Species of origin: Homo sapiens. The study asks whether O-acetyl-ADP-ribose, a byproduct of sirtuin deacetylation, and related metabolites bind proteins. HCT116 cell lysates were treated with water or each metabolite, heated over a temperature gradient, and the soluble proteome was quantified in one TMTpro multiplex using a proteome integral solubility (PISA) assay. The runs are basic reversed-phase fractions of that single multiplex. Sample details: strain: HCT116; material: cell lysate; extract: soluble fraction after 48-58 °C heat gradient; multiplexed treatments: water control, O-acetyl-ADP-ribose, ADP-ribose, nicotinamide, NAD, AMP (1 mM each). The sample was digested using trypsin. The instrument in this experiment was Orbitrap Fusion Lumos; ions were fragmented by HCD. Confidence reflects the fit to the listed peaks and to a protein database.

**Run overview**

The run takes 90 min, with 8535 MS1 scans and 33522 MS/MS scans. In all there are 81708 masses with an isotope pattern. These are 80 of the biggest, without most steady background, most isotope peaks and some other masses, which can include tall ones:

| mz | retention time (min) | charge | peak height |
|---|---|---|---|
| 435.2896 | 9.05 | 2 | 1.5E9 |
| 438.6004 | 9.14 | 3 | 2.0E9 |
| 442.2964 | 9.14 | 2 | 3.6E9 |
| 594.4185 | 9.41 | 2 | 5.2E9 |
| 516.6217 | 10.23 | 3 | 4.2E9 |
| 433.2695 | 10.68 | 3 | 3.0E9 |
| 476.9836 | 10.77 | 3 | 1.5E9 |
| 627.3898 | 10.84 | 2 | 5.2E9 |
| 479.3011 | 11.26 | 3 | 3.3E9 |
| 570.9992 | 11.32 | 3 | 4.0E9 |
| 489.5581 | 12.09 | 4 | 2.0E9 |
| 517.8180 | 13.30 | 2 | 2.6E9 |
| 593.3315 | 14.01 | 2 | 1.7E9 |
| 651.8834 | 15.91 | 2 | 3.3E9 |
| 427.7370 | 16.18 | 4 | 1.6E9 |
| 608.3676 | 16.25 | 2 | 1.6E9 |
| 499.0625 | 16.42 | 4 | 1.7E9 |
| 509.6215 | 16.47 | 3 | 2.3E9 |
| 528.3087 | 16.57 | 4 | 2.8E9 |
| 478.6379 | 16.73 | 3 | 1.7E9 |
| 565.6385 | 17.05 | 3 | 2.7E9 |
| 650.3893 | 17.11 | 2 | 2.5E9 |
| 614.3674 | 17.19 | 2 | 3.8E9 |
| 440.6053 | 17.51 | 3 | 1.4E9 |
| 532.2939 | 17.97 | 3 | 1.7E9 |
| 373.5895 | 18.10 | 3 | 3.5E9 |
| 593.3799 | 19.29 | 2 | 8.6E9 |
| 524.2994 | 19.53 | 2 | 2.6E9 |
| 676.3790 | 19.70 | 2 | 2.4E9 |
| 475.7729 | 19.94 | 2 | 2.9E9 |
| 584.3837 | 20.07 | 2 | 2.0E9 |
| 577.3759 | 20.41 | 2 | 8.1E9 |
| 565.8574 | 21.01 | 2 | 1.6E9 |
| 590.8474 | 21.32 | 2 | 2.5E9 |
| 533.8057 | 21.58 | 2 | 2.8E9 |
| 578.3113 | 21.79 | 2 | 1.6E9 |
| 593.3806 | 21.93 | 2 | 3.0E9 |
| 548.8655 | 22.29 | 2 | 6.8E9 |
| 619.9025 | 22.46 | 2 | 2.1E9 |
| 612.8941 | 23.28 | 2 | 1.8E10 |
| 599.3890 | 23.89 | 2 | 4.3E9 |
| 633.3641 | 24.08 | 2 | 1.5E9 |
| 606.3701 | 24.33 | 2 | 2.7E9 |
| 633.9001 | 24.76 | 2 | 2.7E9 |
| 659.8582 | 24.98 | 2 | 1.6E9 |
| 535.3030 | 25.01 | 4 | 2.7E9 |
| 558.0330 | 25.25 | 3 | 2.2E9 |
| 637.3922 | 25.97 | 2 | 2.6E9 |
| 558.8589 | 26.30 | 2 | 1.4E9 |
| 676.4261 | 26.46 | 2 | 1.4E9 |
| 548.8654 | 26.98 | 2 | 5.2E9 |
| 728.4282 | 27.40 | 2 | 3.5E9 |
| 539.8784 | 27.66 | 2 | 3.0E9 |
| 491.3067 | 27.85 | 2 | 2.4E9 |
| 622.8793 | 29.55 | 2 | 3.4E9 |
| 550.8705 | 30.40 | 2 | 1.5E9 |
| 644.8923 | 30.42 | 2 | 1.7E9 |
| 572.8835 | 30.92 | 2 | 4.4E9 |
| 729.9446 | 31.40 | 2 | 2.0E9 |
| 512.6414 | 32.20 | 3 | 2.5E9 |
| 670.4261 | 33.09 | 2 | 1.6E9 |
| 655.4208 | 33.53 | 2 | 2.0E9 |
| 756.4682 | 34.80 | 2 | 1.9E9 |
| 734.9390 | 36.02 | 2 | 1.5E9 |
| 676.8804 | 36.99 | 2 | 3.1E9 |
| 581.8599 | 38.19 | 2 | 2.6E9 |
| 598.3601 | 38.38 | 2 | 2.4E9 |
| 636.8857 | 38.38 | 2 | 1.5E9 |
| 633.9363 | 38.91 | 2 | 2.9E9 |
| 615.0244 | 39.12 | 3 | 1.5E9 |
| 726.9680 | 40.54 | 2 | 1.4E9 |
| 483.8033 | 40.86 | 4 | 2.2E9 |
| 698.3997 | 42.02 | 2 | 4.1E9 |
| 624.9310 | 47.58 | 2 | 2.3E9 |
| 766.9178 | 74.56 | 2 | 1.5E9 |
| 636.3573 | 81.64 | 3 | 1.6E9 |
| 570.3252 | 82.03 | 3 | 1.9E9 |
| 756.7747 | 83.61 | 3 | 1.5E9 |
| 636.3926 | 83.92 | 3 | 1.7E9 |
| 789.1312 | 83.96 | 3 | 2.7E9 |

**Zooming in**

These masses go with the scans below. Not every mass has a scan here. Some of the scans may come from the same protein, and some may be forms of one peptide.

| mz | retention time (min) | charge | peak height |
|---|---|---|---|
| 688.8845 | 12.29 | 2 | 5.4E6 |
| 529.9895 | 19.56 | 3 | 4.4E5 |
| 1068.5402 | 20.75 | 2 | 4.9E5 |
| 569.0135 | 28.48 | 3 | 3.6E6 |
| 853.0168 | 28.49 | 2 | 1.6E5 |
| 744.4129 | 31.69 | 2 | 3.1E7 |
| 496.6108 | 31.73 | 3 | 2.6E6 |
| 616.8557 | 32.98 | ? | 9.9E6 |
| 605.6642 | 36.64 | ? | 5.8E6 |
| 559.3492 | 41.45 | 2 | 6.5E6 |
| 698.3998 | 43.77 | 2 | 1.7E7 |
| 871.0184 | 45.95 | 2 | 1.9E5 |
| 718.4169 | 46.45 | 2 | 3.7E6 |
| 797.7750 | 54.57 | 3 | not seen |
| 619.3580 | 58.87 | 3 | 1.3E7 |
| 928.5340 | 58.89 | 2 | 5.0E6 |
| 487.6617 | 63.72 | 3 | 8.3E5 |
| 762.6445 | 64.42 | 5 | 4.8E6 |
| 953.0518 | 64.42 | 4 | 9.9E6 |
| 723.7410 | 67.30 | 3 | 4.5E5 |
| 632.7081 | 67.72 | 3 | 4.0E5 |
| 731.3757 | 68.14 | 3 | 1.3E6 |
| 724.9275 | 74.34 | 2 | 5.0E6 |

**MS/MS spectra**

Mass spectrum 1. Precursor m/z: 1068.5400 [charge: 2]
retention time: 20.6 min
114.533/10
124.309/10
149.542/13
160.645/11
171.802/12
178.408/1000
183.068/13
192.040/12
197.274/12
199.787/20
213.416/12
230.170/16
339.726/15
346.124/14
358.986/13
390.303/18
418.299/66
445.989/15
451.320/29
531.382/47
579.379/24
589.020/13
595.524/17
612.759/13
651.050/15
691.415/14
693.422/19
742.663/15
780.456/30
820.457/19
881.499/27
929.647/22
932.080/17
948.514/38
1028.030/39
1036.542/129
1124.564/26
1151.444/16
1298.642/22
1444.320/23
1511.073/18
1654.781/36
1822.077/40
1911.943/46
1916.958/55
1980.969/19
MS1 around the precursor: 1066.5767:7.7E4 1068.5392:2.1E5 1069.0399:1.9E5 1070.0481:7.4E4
Labelled peaks: 451.320 [y1]; 579.379 [y2]; 693.422 [y3]; 780.456 [y4]; 881.499 [y5]; 418.299 [b1]; 531.382 [b2]; 691.415 [b3]; 820.457 [b4]; 948.514 [b5]; 1124.564 [y7-CH4SO]; 1654.781 [y11-CH4SO]; 390.303 [a1]; 1036.542 [p-CH4SO(2+)]
Assignment: (+304.21)-ILC(+57.02)EQC(+57.02)M(+15.99)TSNQK(+304.21) (confidence 0.99)
Protein: Transcriptional repressor p66-beta (GATAD2B, Q8WXI9)

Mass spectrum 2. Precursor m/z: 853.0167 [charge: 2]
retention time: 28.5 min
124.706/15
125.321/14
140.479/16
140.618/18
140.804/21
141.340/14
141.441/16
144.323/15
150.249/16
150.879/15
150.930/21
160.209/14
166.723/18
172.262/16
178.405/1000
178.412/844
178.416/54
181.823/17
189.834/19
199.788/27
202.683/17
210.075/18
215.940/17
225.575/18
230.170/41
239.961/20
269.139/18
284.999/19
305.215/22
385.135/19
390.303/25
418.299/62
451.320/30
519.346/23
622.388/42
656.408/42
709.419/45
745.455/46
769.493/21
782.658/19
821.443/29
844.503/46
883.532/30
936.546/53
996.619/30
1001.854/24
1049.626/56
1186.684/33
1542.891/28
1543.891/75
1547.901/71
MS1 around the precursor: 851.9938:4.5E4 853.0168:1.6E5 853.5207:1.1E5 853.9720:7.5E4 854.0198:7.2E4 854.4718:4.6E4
Labelled peaks: 451.320 [y1]; 622.388 [y3]; 709.419 [y4]; 936.546 [y6]; 1049.626 [y7]; 1186.684 [y8]; 418.299 [b1]; 519.346 [b2]; 656.408 [b3]; 769.493 [b4]; 883.532 [b5]; 996.619 [b6]; 390.303 [a1]; 844.503 [p-NH3(2+)]; 305.215 [cleaved tag]
Assignment: (+304.21)-LTHLNLSGNK(+304.21) (confidence 0.99)
Protein: Acidic leucine-rich nuclear phosphoprotein 32 family member A (ANP32A, P39687) (or a close relative)

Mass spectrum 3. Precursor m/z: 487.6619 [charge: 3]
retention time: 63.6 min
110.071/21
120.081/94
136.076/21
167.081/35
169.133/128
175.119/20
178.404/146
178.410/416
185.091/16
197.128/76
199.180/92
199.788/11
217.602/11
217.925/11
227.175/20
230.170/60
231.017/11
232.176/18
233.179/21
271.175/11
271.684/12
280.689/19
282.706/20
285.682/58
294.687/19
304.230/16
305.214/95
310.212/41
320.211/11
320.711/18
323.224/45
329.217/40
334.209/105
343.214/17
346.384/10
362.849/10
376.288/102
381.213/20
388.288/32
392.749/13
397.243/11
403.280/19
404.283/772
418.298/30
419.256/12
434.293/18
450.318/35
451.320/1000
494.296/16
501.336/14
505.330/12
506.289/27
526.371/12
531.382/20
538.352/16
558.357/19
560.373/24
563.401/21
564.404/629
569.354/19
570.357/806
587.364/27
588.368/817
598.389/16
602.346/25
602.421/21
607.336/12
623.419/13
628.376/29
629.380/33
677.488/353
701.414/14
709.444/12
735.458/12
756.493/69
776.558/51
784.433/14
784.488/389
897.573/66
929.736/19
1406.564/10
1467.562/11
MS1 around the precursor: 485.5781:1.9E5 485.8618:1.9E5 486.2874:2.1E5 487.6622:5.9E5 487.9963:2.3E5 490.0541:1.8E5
Labelled peaks: 451.320 [y1]; 564.404 [y2]; 282.706 [y2(2+)]; 677.488 [y3]; 776.558 [y4]; 404.283 [b1]; 501.336 [b2]; 588.368 [b3]; 784.488 [b5]; 897.573 [b6]; 434.293 [y1-NH3]; 570.357 [b3-H2O]; 376.288 [a1]; 560.373 [a3]; 756.493 [a5]; 167.081 [PS-H2O internal]; 169.133 [PV-CO internal]; 185.091 [PS internal]; 197.128 [PV internal]; 199.180 [LI-CO internal]; 227.175 [LI internal]; 310.212 [PVL internal]; 381.213 [PSPV internal]; 397.243 [SPVL internal]; 494.296 [PSPVL internal]; 305.214 [cleaved tag]
Assignment: (+304.21)-VPSPVLIK(+304.21) (confidence 0.99)
Protein: RRP12-like protein (RRP12, Q5JTH9)

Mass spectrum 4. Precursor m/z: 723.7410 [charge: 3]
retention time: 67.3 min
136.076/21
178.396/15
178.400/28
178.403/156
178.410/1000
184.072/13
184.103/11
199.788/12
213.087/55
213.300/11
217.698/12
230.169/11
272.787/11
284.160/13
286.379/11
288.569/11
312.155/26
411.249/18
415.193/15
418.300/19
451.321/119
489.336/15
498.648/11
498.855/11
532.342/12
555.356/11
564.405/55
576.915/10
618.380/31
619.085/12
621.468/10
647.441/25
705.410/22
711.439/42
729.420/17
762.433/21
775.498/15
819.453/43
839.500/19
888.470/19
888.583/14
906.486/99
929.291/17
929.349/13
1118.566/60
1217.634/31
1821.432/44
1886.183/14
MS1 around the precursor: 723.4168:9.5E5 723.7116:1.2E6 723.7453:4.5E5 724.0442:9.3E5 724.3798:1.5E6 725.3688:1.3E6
Labelled peaks: 451.321 [y1]; 564.405 [y2]; 711.439 [y3]; 839.500 [y4]; 418.300 [b1]; 489.336 [b2]; 618.380 [b3]; 705.410 [b4]; 762.433 [b5]; 819.453 [b6]; 906.486 [b7]; 1118.566 [b9]; 1217.634 [b10]; 647.441 [y3-CH4SO]; 775.498 [y4-CH4SO]; 888.583 [y5-CH4SO]; 888.470 [b7-H2O]; 312.155 [PDV internal]
Assignment: (+304.21)-LAESGGSPDVLQM(+15.99)LK(+304.21) (confidence 0.99)
Protein: Tumor necrosis factor receptor type 1-associated DEATH domain protein (TRADD, Q15628)

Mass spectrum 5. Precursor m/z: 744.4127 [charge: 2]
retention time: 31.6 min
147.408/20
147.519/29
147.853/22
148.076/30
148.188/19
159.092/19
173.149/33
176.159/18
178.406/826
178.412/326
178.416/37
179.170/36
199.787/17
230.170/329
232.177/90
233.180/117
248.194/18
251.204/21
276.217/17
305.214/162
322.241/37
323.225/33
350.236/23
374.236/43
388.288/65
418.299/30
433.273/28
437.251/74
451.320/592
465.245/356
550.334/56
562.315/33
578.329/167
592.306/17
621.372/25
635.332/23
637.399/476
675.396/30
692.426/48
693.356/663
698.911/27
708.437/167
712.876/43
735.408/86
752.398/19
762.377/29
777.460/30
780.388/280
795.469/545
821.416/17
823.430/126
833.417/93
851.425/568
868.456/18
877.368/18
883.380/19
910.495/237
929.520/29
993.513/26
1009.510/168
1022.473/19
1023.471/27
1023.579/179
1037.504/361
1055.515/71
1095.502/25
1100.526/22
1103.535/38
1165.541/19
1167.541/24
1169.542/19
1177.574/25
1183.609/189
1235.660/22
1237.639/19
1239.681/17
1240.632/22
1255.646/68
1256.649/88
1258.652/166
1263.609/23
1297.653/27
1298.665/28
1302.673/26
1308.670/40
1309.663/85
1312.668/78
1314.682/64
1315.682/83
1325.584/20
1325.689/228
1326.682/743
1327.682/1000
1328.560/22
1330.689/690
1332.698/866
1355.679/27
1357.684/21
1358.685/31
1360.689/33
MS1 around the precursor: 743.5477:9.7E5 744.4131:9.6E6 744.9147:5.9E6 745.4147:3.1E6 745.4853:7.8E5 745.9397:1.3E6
Labelled peaks: 451.320 [y1]; 637.399 [y2]; 708.437 [y3]; 795.469 [y4]; 910.495 [y5]; 1023.579 [y6]; 465.245 [b1]; 578.329 [b2]; 693.356 [b3]; 780.388 [b4]; 851.425 [b5]; 1037.504 [b6]; 777.460 [y4-H2O]; 762.377 [b4-H2O]; 833.417 [b5-H2O]; 437.251 [a1]; 550.334 [a2]; 752.398 [a4]; 823.430 [a5]; 1009.510 [a6]; 735.408 [p-H2O(2+)]; 159.092 [imm W]; 305.214 [cleaved tag]
Assignment: (+304.21)-C(+57.02)LDSAWK(+304.21) (confidence 0.99)
Protein: Alpha-2-macroglobulin (A2M, Q7SIH1, Bos taurus), a common contaminant

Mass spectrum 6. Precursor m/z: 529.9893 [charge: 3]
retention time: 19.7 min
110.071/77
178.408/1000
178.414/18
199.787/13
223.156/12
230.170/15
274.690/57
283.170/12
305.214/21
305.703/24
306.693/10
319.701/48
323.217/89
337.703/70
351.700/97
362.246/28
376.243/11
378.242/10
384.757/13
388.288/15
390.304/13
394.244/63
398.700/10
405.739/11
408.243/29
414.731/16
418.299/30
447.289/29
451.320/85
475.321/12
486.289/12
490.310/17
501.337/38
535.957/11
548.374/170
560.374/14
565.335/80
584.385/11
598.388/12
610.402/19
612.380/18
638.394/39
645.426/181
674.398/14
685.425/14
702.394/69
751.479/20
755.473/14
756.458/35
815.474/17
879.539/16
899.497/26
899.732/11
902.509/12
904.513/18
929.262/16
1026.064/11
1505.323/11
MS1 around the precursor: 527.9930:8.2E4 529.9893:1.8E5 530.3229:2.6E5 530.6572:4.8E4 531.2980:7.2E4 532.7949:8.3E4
Labelled peaks: 451.320 [y1]; 548.374 [y2]; 274.690 [y2(2+)]; 645.426 [y3]; 323.217 [y3(2+)]; 418.299 [b1]; 565.335 [b2]; 702.394 [b3]; 351.700 [b3(2+)]; 815.474 [b4]; 408.243 [b4(2+)]; 755.473 [y4-H2O]; 756.458 [y4-NH3]; 501.337 [b2-CH4SO]; 638.394 [b3-CH4SO]; 751.479 [b4-CH4SO]; 879.539 [b5-CH4SO]; 390.304 [a1]; 674.398 [a3]; 110.071 [imm H]; 305.214 [cleaved tag]
Assignment: (+304.21)-LM(+15.99)HIQPPK(+304.21) (confidence 0.99)
Protein: Mediator of RNA polymerase II transcription subunit 19 (MED19, A0JLT2)

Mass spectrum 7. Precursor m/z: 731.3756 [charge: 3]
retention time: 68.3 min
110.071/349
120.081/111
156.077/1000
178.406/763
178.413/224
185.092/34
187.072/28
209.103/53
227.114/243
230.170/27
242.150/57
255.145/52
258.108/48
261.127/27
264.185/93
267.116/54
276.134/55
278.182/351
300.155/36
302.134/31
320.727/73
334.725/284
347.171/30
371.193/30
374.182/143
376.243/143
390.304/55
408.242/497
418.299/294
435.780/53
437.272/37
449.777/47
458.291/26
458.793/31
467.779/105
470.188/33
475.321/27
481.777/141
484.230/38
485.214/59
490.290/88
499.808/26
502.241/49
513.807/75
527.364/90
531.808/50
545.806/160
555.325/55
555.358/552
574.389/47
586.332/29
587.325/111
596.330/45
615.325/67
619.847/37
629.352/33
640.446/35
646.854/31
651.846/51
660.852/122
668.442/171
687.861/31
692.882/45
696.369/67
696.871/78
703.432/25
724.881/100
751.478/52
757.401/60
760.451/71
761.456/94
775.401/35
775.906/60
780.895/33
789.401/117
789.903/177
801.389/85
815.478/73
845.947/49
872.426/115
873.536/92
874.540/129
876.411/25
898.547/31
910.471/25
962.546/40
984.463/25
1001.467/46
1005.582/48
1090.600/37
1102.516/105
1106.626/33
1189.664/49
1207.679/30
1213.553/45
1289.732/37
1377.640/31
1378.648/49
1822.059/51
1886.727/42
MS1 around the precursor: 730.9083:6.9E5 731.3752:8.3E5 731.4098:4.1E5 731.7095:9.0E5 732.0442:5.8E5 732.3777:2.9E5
Labelled peaks: 156.077 [y1]; 227.114 [y2]; 374.182 [y3]; 502.241 [y4]; 615.325 [y5]; 801.389 [y7]; 872.426 [y8]; 1001.467 [y9]; 1102.516 [y10]; 1377.640 [y12]; 418.299 [b1]; 555.358 [b2]; 278.182 [b2(2+)]; 668.442 [b3]; 334.725 [b3(2+)]; 815.478 [b4]; 408.242 [b4(2+)]; 962.546 [b5]; 481.777 [b5(2+)]; 1090.600 [b6]; 545.806 [b6(2+)]; 596.330 [b7(2+)]; 660.852 [b8(2+)]; 696.369 [b9(2+)]; 724.881 [b10(2+)]; 789.401 [b11(2+)]; 845.947 [b12(2+)]; 209.103 [y2-H2O]; 484.230 [y4-H2O]; 485.214 [y4-NH3]; 1213.553 [y11-NH3]; 751.478 [b4-CH4SO]; 898.547 [b5-CH4SO]; 587.325 [b7-H2O(2+)]; 651.846 [b8-H2O(2+)]; 687.861 [b9-NH3(2+)]; 780.895 [b11-NH3(2+)]; 390.304 [a1]; 527.364 [a2]; 640.446 [a3]; 187.072 [GE internal]; 242.150 [LQ internal]; 258.108 [EAG internal]; 261.127 [IM(+15.99) internal]; 276.134 [FQ internal]; 300.155 [GEL internal]; 302.134 [TEA internal]; 347.171 [QFA internal]; 371.193 [ELQ internal]; 110.071 [imm H]; 120.081 [imm F]; 696.871 [b9(2+)+i]; 789.903 [b11(2+)+i]; 1378.648 [y12+i]
Assignment: (+304.21)-LHIM(+15.99)FQTEAGELQFAH (confidence 0.99)
Protein: Serine--tRNA ligase, mitochondrial (SARS2, Q9NP81)

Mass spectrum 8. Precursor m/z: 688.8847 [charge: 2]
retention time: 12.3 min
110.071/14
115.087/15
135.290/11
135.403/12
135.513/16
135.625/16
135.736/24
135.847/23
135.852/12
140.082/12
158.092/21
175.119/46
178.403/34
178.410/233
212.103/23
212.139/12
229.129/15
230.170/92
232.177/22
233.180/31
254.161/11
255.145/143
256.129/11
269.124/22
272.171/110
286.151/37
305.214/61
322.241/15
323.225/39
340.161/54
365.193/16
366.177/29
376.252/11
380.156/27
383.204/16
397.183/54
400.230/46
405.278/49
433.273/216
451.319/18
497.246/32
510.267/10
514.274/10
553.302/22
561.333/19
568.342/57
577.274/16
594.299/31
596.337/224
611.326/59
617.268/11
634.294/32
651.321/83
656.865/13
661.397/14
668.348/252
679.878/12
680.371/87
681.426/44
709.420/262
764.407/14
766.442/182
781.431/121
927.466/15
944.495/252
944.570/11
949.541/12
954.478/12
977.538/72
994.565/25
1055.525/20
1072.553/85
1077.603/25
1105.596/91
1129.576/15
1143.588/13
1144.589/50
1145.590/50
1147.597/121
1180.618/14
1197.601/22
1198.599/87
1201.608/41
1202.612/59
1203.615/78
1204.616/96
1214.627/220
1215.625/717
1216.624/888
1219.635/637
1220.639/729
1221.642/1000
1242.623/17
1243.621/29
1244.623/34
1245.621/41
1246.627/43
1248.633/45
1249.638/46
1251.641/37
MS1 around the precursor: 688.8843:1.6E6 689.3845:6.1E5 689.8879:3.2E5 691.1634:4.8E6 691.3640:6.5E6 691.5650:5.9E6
Labelled peaks: 175.119 [y1]; 272.171 [y2]; 400.230 [y3]; 514.274 [y4]; 611.326 [y5]; 668.348 [y6]; 781.431 [y7]; 944.495 [y8]; 433.273 [b1]; 596.337 [b2]; 709.420 [b3]; 766.442 [b4]; 977.538 [b6]; 1105.596 [b7]; 158.092 [y1-NH3]; 254.161 [y2-H2O]; 255.145 [y2-NH3]; 383.204 [y3-NH3]; 497.246 [y4-NH3]; 594.299 [y5-NH3]; 651.321 [y6-NH3]; 764.407 [y7-NH3]; 927.466 [y8-NH3]; 405.278 [a1]; 568.342 [a2]; 681.426 [a3]; 949.541 [a6]; 1077.603 [a7]; 679.878 [p-H2O(2+)]; 680.371 [p-NH3(2+)]; 269.124 [GPN internal]; 340.161 [PNQ internal]; 397.183 [GPNQ internal]; 305.214 [cleaved tag]
Assignment: (+304.21)-QYIGPNQPR (confidence 0.99)
Protein: Serine--tRNA ligase, mitochondrial (SARS2, Q9NP81)

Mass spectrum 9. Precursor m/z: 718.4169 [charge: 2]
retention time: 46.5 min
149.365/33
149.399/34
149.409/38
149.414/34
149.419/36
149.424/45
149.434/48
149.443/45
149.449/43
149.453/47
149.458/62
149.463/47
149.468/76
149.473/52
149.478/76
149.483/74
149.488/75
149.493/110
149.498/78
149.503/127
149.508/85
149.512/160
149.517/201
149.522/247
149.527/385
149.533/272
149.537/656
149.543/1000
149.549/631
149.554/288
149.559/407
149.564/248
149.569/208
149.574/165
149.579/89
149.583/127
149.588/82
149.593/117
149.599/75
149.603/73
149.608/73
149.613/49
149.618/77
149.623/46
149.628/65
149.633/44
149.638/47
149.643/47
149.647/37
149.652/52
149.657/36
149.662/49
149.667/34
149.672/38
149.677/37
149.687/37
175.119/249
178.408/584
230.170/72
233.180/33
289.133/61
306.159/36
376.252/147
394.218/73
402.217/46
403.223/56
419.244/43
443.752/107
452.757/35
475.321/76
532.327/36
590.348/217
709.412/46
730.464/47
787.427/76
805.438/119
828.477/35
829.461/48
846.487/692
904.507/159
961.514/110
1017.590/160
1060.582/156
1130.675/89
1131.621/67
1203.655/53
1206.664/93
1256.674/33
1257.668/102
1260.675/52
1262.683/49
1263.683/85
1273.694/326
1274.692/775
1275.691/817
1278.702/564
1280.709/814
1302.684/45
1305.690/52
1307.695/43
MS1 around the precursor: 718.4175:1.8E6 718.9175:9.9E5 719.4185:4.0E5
Labelled peaks: 175.119 [y1]; 306.159 [y2]; 419.244 [y3]; 532.327 [y4]; 846.487 [y7]; 961.514 [y8]; 1060.582 [y9]; 376.252 [b1]; 475.321 [b2]; 590.348 [b3]; 805.438 [b5]; 904.507 [b6]; 1017.590 [b7]; 1130.675 [b8]; 289.133 [y2-NH3]; 402.217 [y3-NH3]; 828.477 [y7-H2O]; 829.461 [y7-NH3]; 787.427 [b5-H2O]; 709.412 [p-H2O(2+)]
Assignment: (+304.21)-AVDQSVLLMR (confidence 0.99)
Protein: Alpha-2-macroglobulin (A2M, Q7SIH1, Bos taurus), a common contaminant

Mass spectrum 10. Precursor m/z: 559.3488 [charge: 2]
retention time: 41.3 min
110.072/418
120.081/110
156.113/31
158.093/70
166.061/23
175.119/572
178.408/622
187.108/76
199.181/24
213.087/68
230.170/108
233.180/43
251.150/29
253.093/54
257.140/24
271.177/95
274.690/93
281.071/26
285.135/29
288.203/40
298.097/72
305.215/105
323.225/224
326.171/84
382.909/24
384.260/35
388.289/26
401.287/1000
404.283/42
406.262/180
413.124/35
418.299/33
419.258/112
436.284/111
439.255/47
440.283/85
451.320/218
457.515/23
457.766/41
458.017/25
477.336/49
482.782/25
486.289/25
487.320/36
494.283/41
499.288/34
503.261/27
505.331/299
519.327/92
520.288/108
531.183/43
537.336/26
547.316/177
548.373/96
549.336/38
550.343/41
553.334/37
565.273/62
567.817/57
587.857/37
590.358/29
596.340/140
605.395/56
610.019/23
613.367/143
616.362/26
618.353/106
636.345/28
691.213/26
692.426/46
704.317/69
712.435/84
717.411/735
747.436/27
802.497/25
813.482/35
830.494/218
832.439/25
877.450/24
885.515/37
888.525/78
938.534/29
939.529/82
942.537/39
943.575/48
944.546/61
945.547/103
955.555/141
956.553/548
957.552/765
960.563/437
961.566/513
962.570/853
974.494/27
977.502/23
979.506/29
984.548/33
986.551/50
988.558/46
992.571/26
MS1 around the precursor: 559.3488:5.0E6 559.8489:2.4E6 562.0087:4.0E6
Labelled peaks: 175.119 [y1]; 288.203 [y2]; 401.287 [y3]; 613.367 [y5]; 712.435 [y6]; 406.262 [b1]; 505.331 [b2]; 717.411 [b4]; 830.494 [b5]; 943.575 [b6]; 158.093 [y1-NH3]; 271.177 [y2-NH3]; 384.260 [y3-NH3]; 499.288 [y4-NH3]; 596.340 [y5-NH3]; 487.320 [b2-H2O]; 477.336 [a2]; 802.497 [a5]; 550.343 [p-H2O(2+)]; 326.171 [PDL internal]; 439.255 [PDLL internal]; 305.215 [cleaved tag]
Assignment: (+304.21)-TVPDLLR (confidence 0.95)
Protein: Serine--tRNA ligase, mitochondrial (SARS2, Q9NP81)

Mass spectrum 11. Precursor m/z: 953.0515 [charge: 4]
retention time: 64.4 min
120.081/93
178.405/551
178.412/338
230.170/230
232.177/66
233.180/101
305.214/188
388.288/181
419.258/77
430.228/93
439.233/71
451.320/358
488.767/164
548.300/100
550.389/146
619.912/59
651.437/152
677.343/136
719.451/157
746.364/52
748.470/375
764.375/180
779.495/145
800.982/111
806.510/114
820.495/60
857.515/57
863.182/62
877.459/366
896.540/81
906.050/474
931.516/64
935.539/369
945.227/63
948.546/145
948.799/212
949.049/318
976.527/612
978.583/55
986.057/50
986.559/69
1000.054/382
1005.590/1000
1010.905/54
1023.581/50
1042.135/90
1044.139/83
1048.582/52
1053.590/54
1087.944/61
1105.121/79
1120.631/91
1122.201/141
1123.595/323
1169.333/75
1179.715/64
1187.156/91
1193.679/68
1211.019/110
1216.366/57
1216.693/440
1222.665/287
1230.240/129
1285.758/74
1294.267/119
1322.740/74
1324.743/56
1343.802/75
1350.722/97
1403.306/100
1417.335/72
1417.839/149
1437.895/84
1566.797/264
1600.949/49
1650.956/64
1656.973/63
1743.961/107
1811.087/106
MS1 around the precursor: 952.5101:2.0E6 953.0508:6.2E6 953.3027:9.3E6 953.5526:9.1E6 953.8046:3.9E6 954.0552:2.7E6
Labelled peaks: 451.320 [y1]; 550.389 [y2]; 651.437 [y3]; 779.495 [y4]; 1005.590 [y6]; 1437.895 [y7]; 719.451 [y7(2+)]; 1600.949 [y8]; 800.982 [y8(2+)]; 1811.087 [y10]; 906.050 [y10(2+)]; 1122.201 [y11(2+)]; 748.470 [y11(3+)]; 1179.715 [y12(2+)]; 1230.240 [y13(2+)]; 820.495 [y13(3+)]; 1294.267 [y14(2+)]; 863.182 [y14(3+)]; 1343.802 [y15(2+)]; 1417.335 [y16(2+)]; 945.227 [y16(3+)]; 419.258 [b1]; 548.300 [b2]; 677.343 [b3]; 764.375 [b4]; 877.459 [b5]; 976.527 [b6]; 1123.595 [b7]; 1222.665 [b8]; 1350.722 [b9]; 1566.797 [b11]; 1000.054 [b12(2+)]; 1048.582 [b13(2+)]; 1105.121 [b14(2+)]; 935.539 [b16(3+)]; 1010.905 [b18(3+)]; 1053.590 [b19(3+)]; 1285.758 [y14-NH3(2+)]; 746.364 [b4-H2O]; 948.546 [p-H2O(4+)]; 948.799 [p-NH3(4+)]; 806.510 [K(+304.21)PIY internal]; 120.081 [imm F]; 305.214 [cleaved tag]; 949.049 [p-NH3(4+)+i]; 1417.839 [y16(2+)+i]
Assignment: (+304.21)-NEESLVFVQTDK(+304.21)PIYK(+304.21)PEQTVK(+304.21) (confidence 0.99)
Protein: Alpha-2-macroglobulin (A2M, Q7SIH1, Bos taurus), a common contaminant

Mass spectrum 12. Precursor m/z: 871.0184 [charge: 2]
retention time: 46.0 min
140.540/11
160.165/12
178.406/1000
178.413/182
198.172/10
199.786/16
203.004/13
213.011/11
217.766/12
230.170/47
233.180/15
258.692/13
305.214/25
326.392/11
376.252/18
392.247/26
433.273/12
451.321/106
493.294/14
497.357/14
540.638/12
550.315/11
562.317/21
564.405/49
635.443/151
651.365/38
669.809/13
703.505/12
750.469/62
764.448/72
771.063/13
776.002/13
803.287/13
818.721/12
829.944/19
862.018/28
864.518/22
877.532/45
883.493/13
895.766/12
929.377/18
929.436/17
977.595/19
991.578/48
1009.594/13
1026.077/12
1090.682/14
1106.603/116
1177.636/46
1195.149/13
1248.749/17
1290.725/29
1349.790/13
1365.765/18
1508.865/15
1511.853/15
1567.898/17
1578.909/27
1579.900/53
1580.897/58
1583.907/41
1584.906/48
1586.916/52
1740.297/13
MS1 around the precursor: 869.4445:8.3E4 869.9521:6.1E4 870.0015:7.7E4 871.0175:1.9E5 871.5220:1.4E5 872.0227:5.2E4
Labelled peaks: 451.321 [y1]; 564.405 [y2]; 635.443 [y3]; 750.469 [y4]; 864.518 [y5]; 977.595 [y6]; 1090.682 [y7]; 1248.749 [y9]; 1349.790 [y10]; 392.247 [b1]; 493.294 [b2]; 550.315 [b3]; 651.365 [b4]; 764.448 [b5]; 877.532 [b6]; 991.578 [b7]; 1106.603 [b8]; 1177.636 [b9]; 1290.725 [b10]; 862.018 [p-H2O(2+)]; 305.214 [cleaved tag]
Assignment: (+304.21)-STGTLLNN(+0.98)AIK(+304.21) (confidence 0.99)
Protein: Alpha-2-macroglobulin (A2M, Q7SIH1, Bos taurus), a common contaminant

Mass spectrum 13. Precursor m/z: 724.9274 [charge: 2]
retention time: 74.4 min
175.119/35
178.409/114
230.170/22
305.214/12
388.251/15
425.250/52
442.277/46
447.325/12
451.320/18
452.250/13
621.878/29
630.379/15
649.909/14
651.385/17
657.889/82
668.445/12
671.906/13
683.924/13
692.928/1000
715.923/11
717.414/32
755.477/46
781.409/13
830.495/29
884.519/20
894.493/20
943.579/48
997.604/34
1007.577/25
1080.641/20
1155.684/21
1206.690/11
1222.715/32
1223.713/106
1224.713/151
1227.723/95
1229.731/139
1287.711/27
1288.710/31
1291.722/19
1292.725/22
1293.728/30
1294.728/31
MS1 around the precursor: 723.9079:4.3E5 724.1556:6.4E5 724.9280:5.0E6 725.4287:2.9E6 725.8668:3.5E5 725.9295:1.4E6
Labelled peaks: 175.119 [y1]; 442.277 [y4]; 668.445 [y6]; 755.477 [y7]; 884.519 [y8]; 997.604 [y9]; 452.250 [b1]; 781.409 [b4]; 894.493 [b5]; 1007.577 [b6]; 425.250 [y4-NH3]; 630.379 [b3-CH4SO]; 717.414 [b4-CH4SO]; 830.495 [b5-CH4SO]; 943.579 [b6-CH4SO]; 692.928 [p-CH4SO(2+)]; 715.923 [p-H2O(2+)]; 305.214 [cleaved tag]
Assignment: (+304.21)-M(+15.99)LESLLPGIR (confidence 0.90)
Protein: Puromycin-sensitive aminopeptidase (NPEPPS, P55786)

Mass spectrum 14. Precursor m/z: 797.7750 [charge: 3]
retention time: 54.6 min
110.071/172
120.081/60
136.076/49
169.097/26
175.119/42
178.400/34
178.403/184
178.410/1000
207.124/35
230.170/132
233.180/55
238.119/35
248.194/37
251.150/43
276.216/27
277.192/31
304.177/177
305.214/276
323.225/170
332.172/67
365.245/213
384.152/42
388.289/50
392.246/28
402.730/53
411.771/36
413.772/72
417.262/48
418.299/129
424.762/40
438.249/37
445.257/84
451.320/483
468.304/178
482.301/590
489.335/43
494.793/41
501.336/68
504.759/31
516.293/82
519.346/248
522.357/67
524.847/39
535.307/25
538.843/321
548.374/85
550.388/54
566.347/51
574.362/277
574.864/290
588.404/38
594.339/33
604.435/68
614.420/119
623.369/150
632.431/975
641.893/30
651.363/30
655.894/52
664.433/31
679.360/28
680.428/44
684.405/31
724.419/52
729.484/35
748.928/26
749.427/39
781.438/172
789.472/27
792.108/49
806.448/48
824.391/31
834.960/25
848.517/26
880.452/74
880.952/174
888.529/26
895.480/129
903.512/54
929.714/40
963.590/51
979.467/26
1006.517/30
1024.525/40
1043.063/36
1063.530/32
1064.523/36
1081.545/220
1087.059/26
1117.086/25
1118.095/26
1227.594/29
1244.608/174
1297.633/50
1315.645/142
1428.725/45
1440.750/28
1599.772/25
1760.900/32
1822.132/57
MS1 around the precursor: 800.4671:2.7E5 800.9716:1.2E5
Labelled peaks: 451.320 [y1]; 566.347 [y2]; 623.369 [y3]; 724.419 [y4]; 781.438 [y5]; 895.480 [y6]; 1024.525 [y7]; 1081.545 [y8]; 1244.608 [y9]; 1315.645 [y10]; 1428.725 [y11]; 880.452 [y14(2+)]; 418.299 [b1]; 519.346 [b2]; 632.431 [b3]; 729.484 [b4]; 963.590 [b6]; 482.301 [b6(2+)]; 538.843 [b7(2+)]; 574.362 [b8(2+)]; 655.894 [b9(2+)]; 684.405 [b10(2+)]; 748.928 [b11(2+)]; 1006.517 [y7-H2O]; 1063.530 [y8-H2O]; 1064.523 [y8-NH3]; 1297.633 [y10-H2O]; 501.336 [b2-H2O]; 614.420 [b3-H2O]; 604.435 [a3]; 792.108 [p-NH3(3+)]; 251.150 [HL internal]; 332.172 [PPH internal]; 445.257 [IPPH internal]; 516.293 [PPHLA internal]; 679.360 [PPHLAY internal]; 110.071 [imm H]; 136.076 [imm Y]; 305.214 [cleaved tag]; 574.864 [b8(2+)+i]; 749.427 [b11(2+)+i]
Assignment: (+304.21)-ITIPPHLAYGENGTGDK(+304.21) (confidence 0.99)
Protein: Peptidyl-prolyl cis-trans isomerase FKBP10 (FKBP10, Q96AY3)

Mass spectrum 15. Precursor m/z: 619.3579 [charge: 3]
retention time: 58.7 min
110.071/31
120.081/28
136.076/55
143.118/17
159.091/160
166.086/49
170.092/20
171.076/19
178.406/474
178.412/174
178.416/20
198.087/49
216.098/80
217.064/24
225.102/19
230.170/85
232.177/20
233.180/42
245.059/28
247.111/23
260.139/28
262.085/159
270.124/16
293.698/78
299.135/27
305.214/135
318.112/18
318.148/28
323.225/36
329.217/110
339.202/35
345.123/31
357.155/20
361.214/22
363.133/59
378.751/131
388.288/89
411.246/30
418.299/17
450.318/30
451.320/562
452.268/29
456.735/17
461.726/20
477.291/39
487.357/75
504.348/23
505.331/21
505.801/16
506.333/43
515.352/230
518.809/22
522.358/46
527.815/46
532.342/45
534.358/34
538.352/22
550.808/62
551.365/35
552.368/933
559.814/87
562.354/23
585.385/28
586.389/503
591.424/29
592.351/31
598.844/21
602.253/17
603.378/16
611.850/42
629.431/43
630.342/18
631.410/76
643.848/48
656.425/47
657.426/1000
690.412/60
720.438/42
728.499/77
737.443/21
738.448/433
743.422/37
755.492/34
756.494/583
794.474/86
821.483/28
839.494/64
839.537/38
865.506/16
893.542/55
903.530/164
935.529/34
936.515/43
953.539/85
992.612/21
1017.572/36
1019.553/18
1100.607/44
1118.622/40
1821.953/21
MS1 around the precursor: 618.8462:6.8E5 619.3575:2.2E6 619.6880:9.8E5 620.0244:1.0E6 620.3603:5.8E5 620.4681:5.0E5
Labelled peaks: 451.320 [y1]; 552.368 [y2]; 738.448 [y3]; 839.494 [y4]; 953.539 [y5]; 515.352 [b2]; 586.389 [b3]; 657.426 [b4]; 756.494 [b5]; 903.530 [b6]; 1017.572 [b7]; 1118.622 [b8]; 534.358 [y2-H2O]; 720.438 [y3-H2O]; 361.214 [y3-NH3(2+)]; 821.483 [y4-H2O]; 411.246 [y4-H2O(2+)]; 935.529 [y5-H2O]; 936.515 [y5-NH3]; 839.537 [b6-CH4SO]; 1100.607 [b8-H2O]; 487.357 [a2]; 629.431 [a4]; 728.499 [a5]; 198.087 [NT-H2O internal]; 216.098 [NT internal]; 247.111 [VM(+15.99) internal]; 262.085 [M(+15.99)N internal]; 318.148 [AVM(+15.99) internal]; 345.123 [M(+15.99)NT-H2O internal]; 363.133 [M(+15.99)NT internal]; 159.091 [imm W]; 305.214 [cleaved tag]
Assignment: (+304.21)-PIAAVM(+15.99)NTWTK(+304.21) (confidence 0.99)
Protein: Puromycin-sensitive aminopeptidase (NPEPPS, P55786)

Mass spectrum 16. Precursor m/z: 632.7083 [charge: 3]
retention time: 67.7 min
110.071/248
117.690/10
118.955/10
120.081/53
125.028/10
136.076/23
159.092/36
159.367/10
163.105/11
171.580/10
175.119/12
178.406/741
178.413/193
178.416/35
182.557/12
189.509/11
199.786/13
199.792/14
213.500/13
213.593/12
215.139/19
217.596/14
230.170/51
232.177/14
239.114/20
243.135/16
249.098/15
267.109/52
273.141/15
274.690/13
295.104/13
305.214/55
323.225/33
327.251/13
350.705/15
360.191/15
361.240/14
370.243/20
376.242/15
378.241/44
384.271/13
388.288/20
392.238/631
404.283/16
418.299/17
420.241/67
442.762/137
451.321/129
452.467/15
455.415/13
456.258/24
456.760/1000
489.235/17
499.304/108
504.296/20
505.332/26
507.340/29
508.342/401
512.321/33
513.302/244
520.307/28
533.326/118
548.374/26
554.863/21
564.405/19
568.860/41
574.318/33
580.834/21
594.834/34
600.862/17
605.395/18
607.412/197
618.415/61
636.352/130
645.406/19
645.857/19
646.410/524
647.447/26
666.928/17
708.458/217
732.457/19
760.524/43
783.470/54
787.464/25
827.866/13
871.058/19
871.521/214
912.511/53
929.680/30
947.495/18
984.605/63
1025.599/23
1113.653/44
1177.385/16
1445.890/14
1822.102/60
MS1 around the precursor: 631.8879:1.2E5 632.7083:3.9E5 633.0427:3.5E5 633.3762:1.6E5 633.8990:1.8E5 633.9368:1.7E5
Labelled peaks: 451.321 [y1]; 508.342 [y2]; 607.412 [y3]; 708.458 [y4]; 871.521 [y5]; 984.605 [y6]; 1113.653 [y7]; 420.241 [b1]; 533.326 [b2]; 646.410 [b3]; 783.470 [b4]; 392.238 [b4(2+)]; 912.511 [b5]; 456.760 [b5(2+)]; 1025.599 [b6]; 513.302 [b6(2+)]; 594.834 [b7(2+)]; 504.296 [b6-H2O(2+)]; 636.352 [b8-H2O(2+)]; 505.332 [a2]; 618.415 [a3]; 215.139 [EI-CO internal]; 239.114 [HE-CO internal]; 243.135 [EI internal]; 249.098 [HE-H2O internal]; 267.109 [HE internal]; 110.071 [imm H]; 136.076 [imm Y]; 305.214 [cleaved tag]
Assignment: (+304.21)-DLIHEIYTVGK(+304.21) (confidence 0.99)
Protein: Large ribosomal subunit protein uL30 (RPL7, P18124)

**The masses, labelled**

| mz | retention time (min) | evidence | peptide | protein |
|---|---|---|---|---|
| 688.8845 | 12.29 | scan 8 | (+304.21)-QYIGPNQPR | SARS2 |
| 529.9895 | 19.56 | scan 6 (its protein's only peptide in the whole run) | (+304.21)-LM(+15.99)HIQPPK(+304.21) | MED19 (rests on one peptide) |
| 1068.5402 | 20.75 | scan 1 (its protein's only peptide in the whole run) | (+304.21)-ILC(+57.02)EQC(+57.02)M(+15.99)TSNQK(+304.21) | GATAD2B (rests on one peptide) |
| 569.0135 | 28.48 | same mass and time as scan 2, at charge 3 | (+304.21)-LTHLNLSGNK(+304.21) | ANP32A (or a close relative) |
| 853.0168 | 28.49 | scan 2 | (+304.21)-LTHLNLSGNK(+304.21) | ANP32A (or a close relative) |
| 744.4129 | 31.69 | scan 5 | (+304.21)-C(+57.02)LDSAWK(+304.21) | A2M of Bos taurus, a contaminant |
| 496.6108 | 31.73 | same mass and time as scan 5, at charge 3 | (+304.21)-C(+57.02)LDSAWK(+304.21) | A2M of Bos taurus, a contaminant |
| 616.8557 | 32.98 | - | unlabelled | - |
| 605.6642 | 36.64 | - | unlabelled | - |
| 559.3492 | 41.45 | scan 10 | (+304.21)-TVPDLLR | SARS2 |
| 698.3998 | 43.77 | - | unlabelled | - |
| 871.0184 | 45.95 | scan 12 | (+304.21)-STGTLLNN(+0.98)AIK(+304.21) | A2M of Bos taurus, a contaminant |
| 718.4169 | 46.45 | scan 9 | (+304.21)-AVDQSVLLMR | A2M of Bos taurus, a contaminant |
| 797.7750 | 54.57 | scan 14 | (+304.21)-ITIPPHLAYGENGTGDK(+304.21) | FKBP10 |
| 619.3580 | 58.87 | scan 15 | (+304.21)-PIAAVM(+15.99)NTWTK(+304.21) | NPEPPS |
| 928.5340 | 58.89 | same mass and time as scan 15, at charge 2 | (+304.21)-PIAAVM(+15.99)NTWTK(+304.21) | NPEPPS |
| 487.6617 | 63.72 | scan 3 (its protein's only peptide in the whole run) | (+304.21)-VPSPVLIK(+304.21) | RRP12 (rests on one peptide) |
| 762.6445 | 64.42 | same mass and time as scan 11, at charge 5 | (+304.21)-NEESLVFVQTDK(+304.21)PIYK(+304.21)PEQTVK(+304.21) | A2M of Bos taurus, a contaminant |
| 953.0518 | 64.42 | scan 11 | (+304.21)-NEESLVFVQTDK(+304.21)PIYK(+304.21)PEQTVK(+304.21) | A2M of Bos taurus, a contaminant |
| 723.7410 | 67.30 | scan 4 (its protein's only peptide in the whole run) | (+304.21)-LAESGGSPDVLQM(+15.99)LK(+304.21) | TRADD (rests on one peptide) |
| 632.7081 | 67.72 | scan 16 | (+304.21)-DLIHEIYTVGK(+304.21) | RPL7 |
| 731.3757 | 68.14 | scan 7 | (+304.21)-LHIM(+15.99)FQTEAGELQFAH | SARS2 |
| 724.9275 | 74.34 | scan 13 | (+304.21)-M(+15.99)LESLLPGIR | NPEPPS |

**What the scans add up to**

- Scans 5, 9, 11 and 12: 4 peptides of Alpha-2-macroglobulin (A2M, Q7SIH1, Bos taurus), a common contaminant. These scans cover residues 124-145, 599-608, 1119-1129 and 1164-1170 of its 1510 residues.
- Scans 7, 8 and 10: 3 peptides of Serine--tRNA ligase, mitochondrial (SARS2, Q9NP81). These scans cover residues 259-265, 433-448 and 499-507 of its 518 residues.
- Scans 13 and 15: 2 peptides of Puromycin-sensitive aminopeptidase (NPEPPS, P55786). These scans cover residues 489-499 and 597-606 of its 919 residues.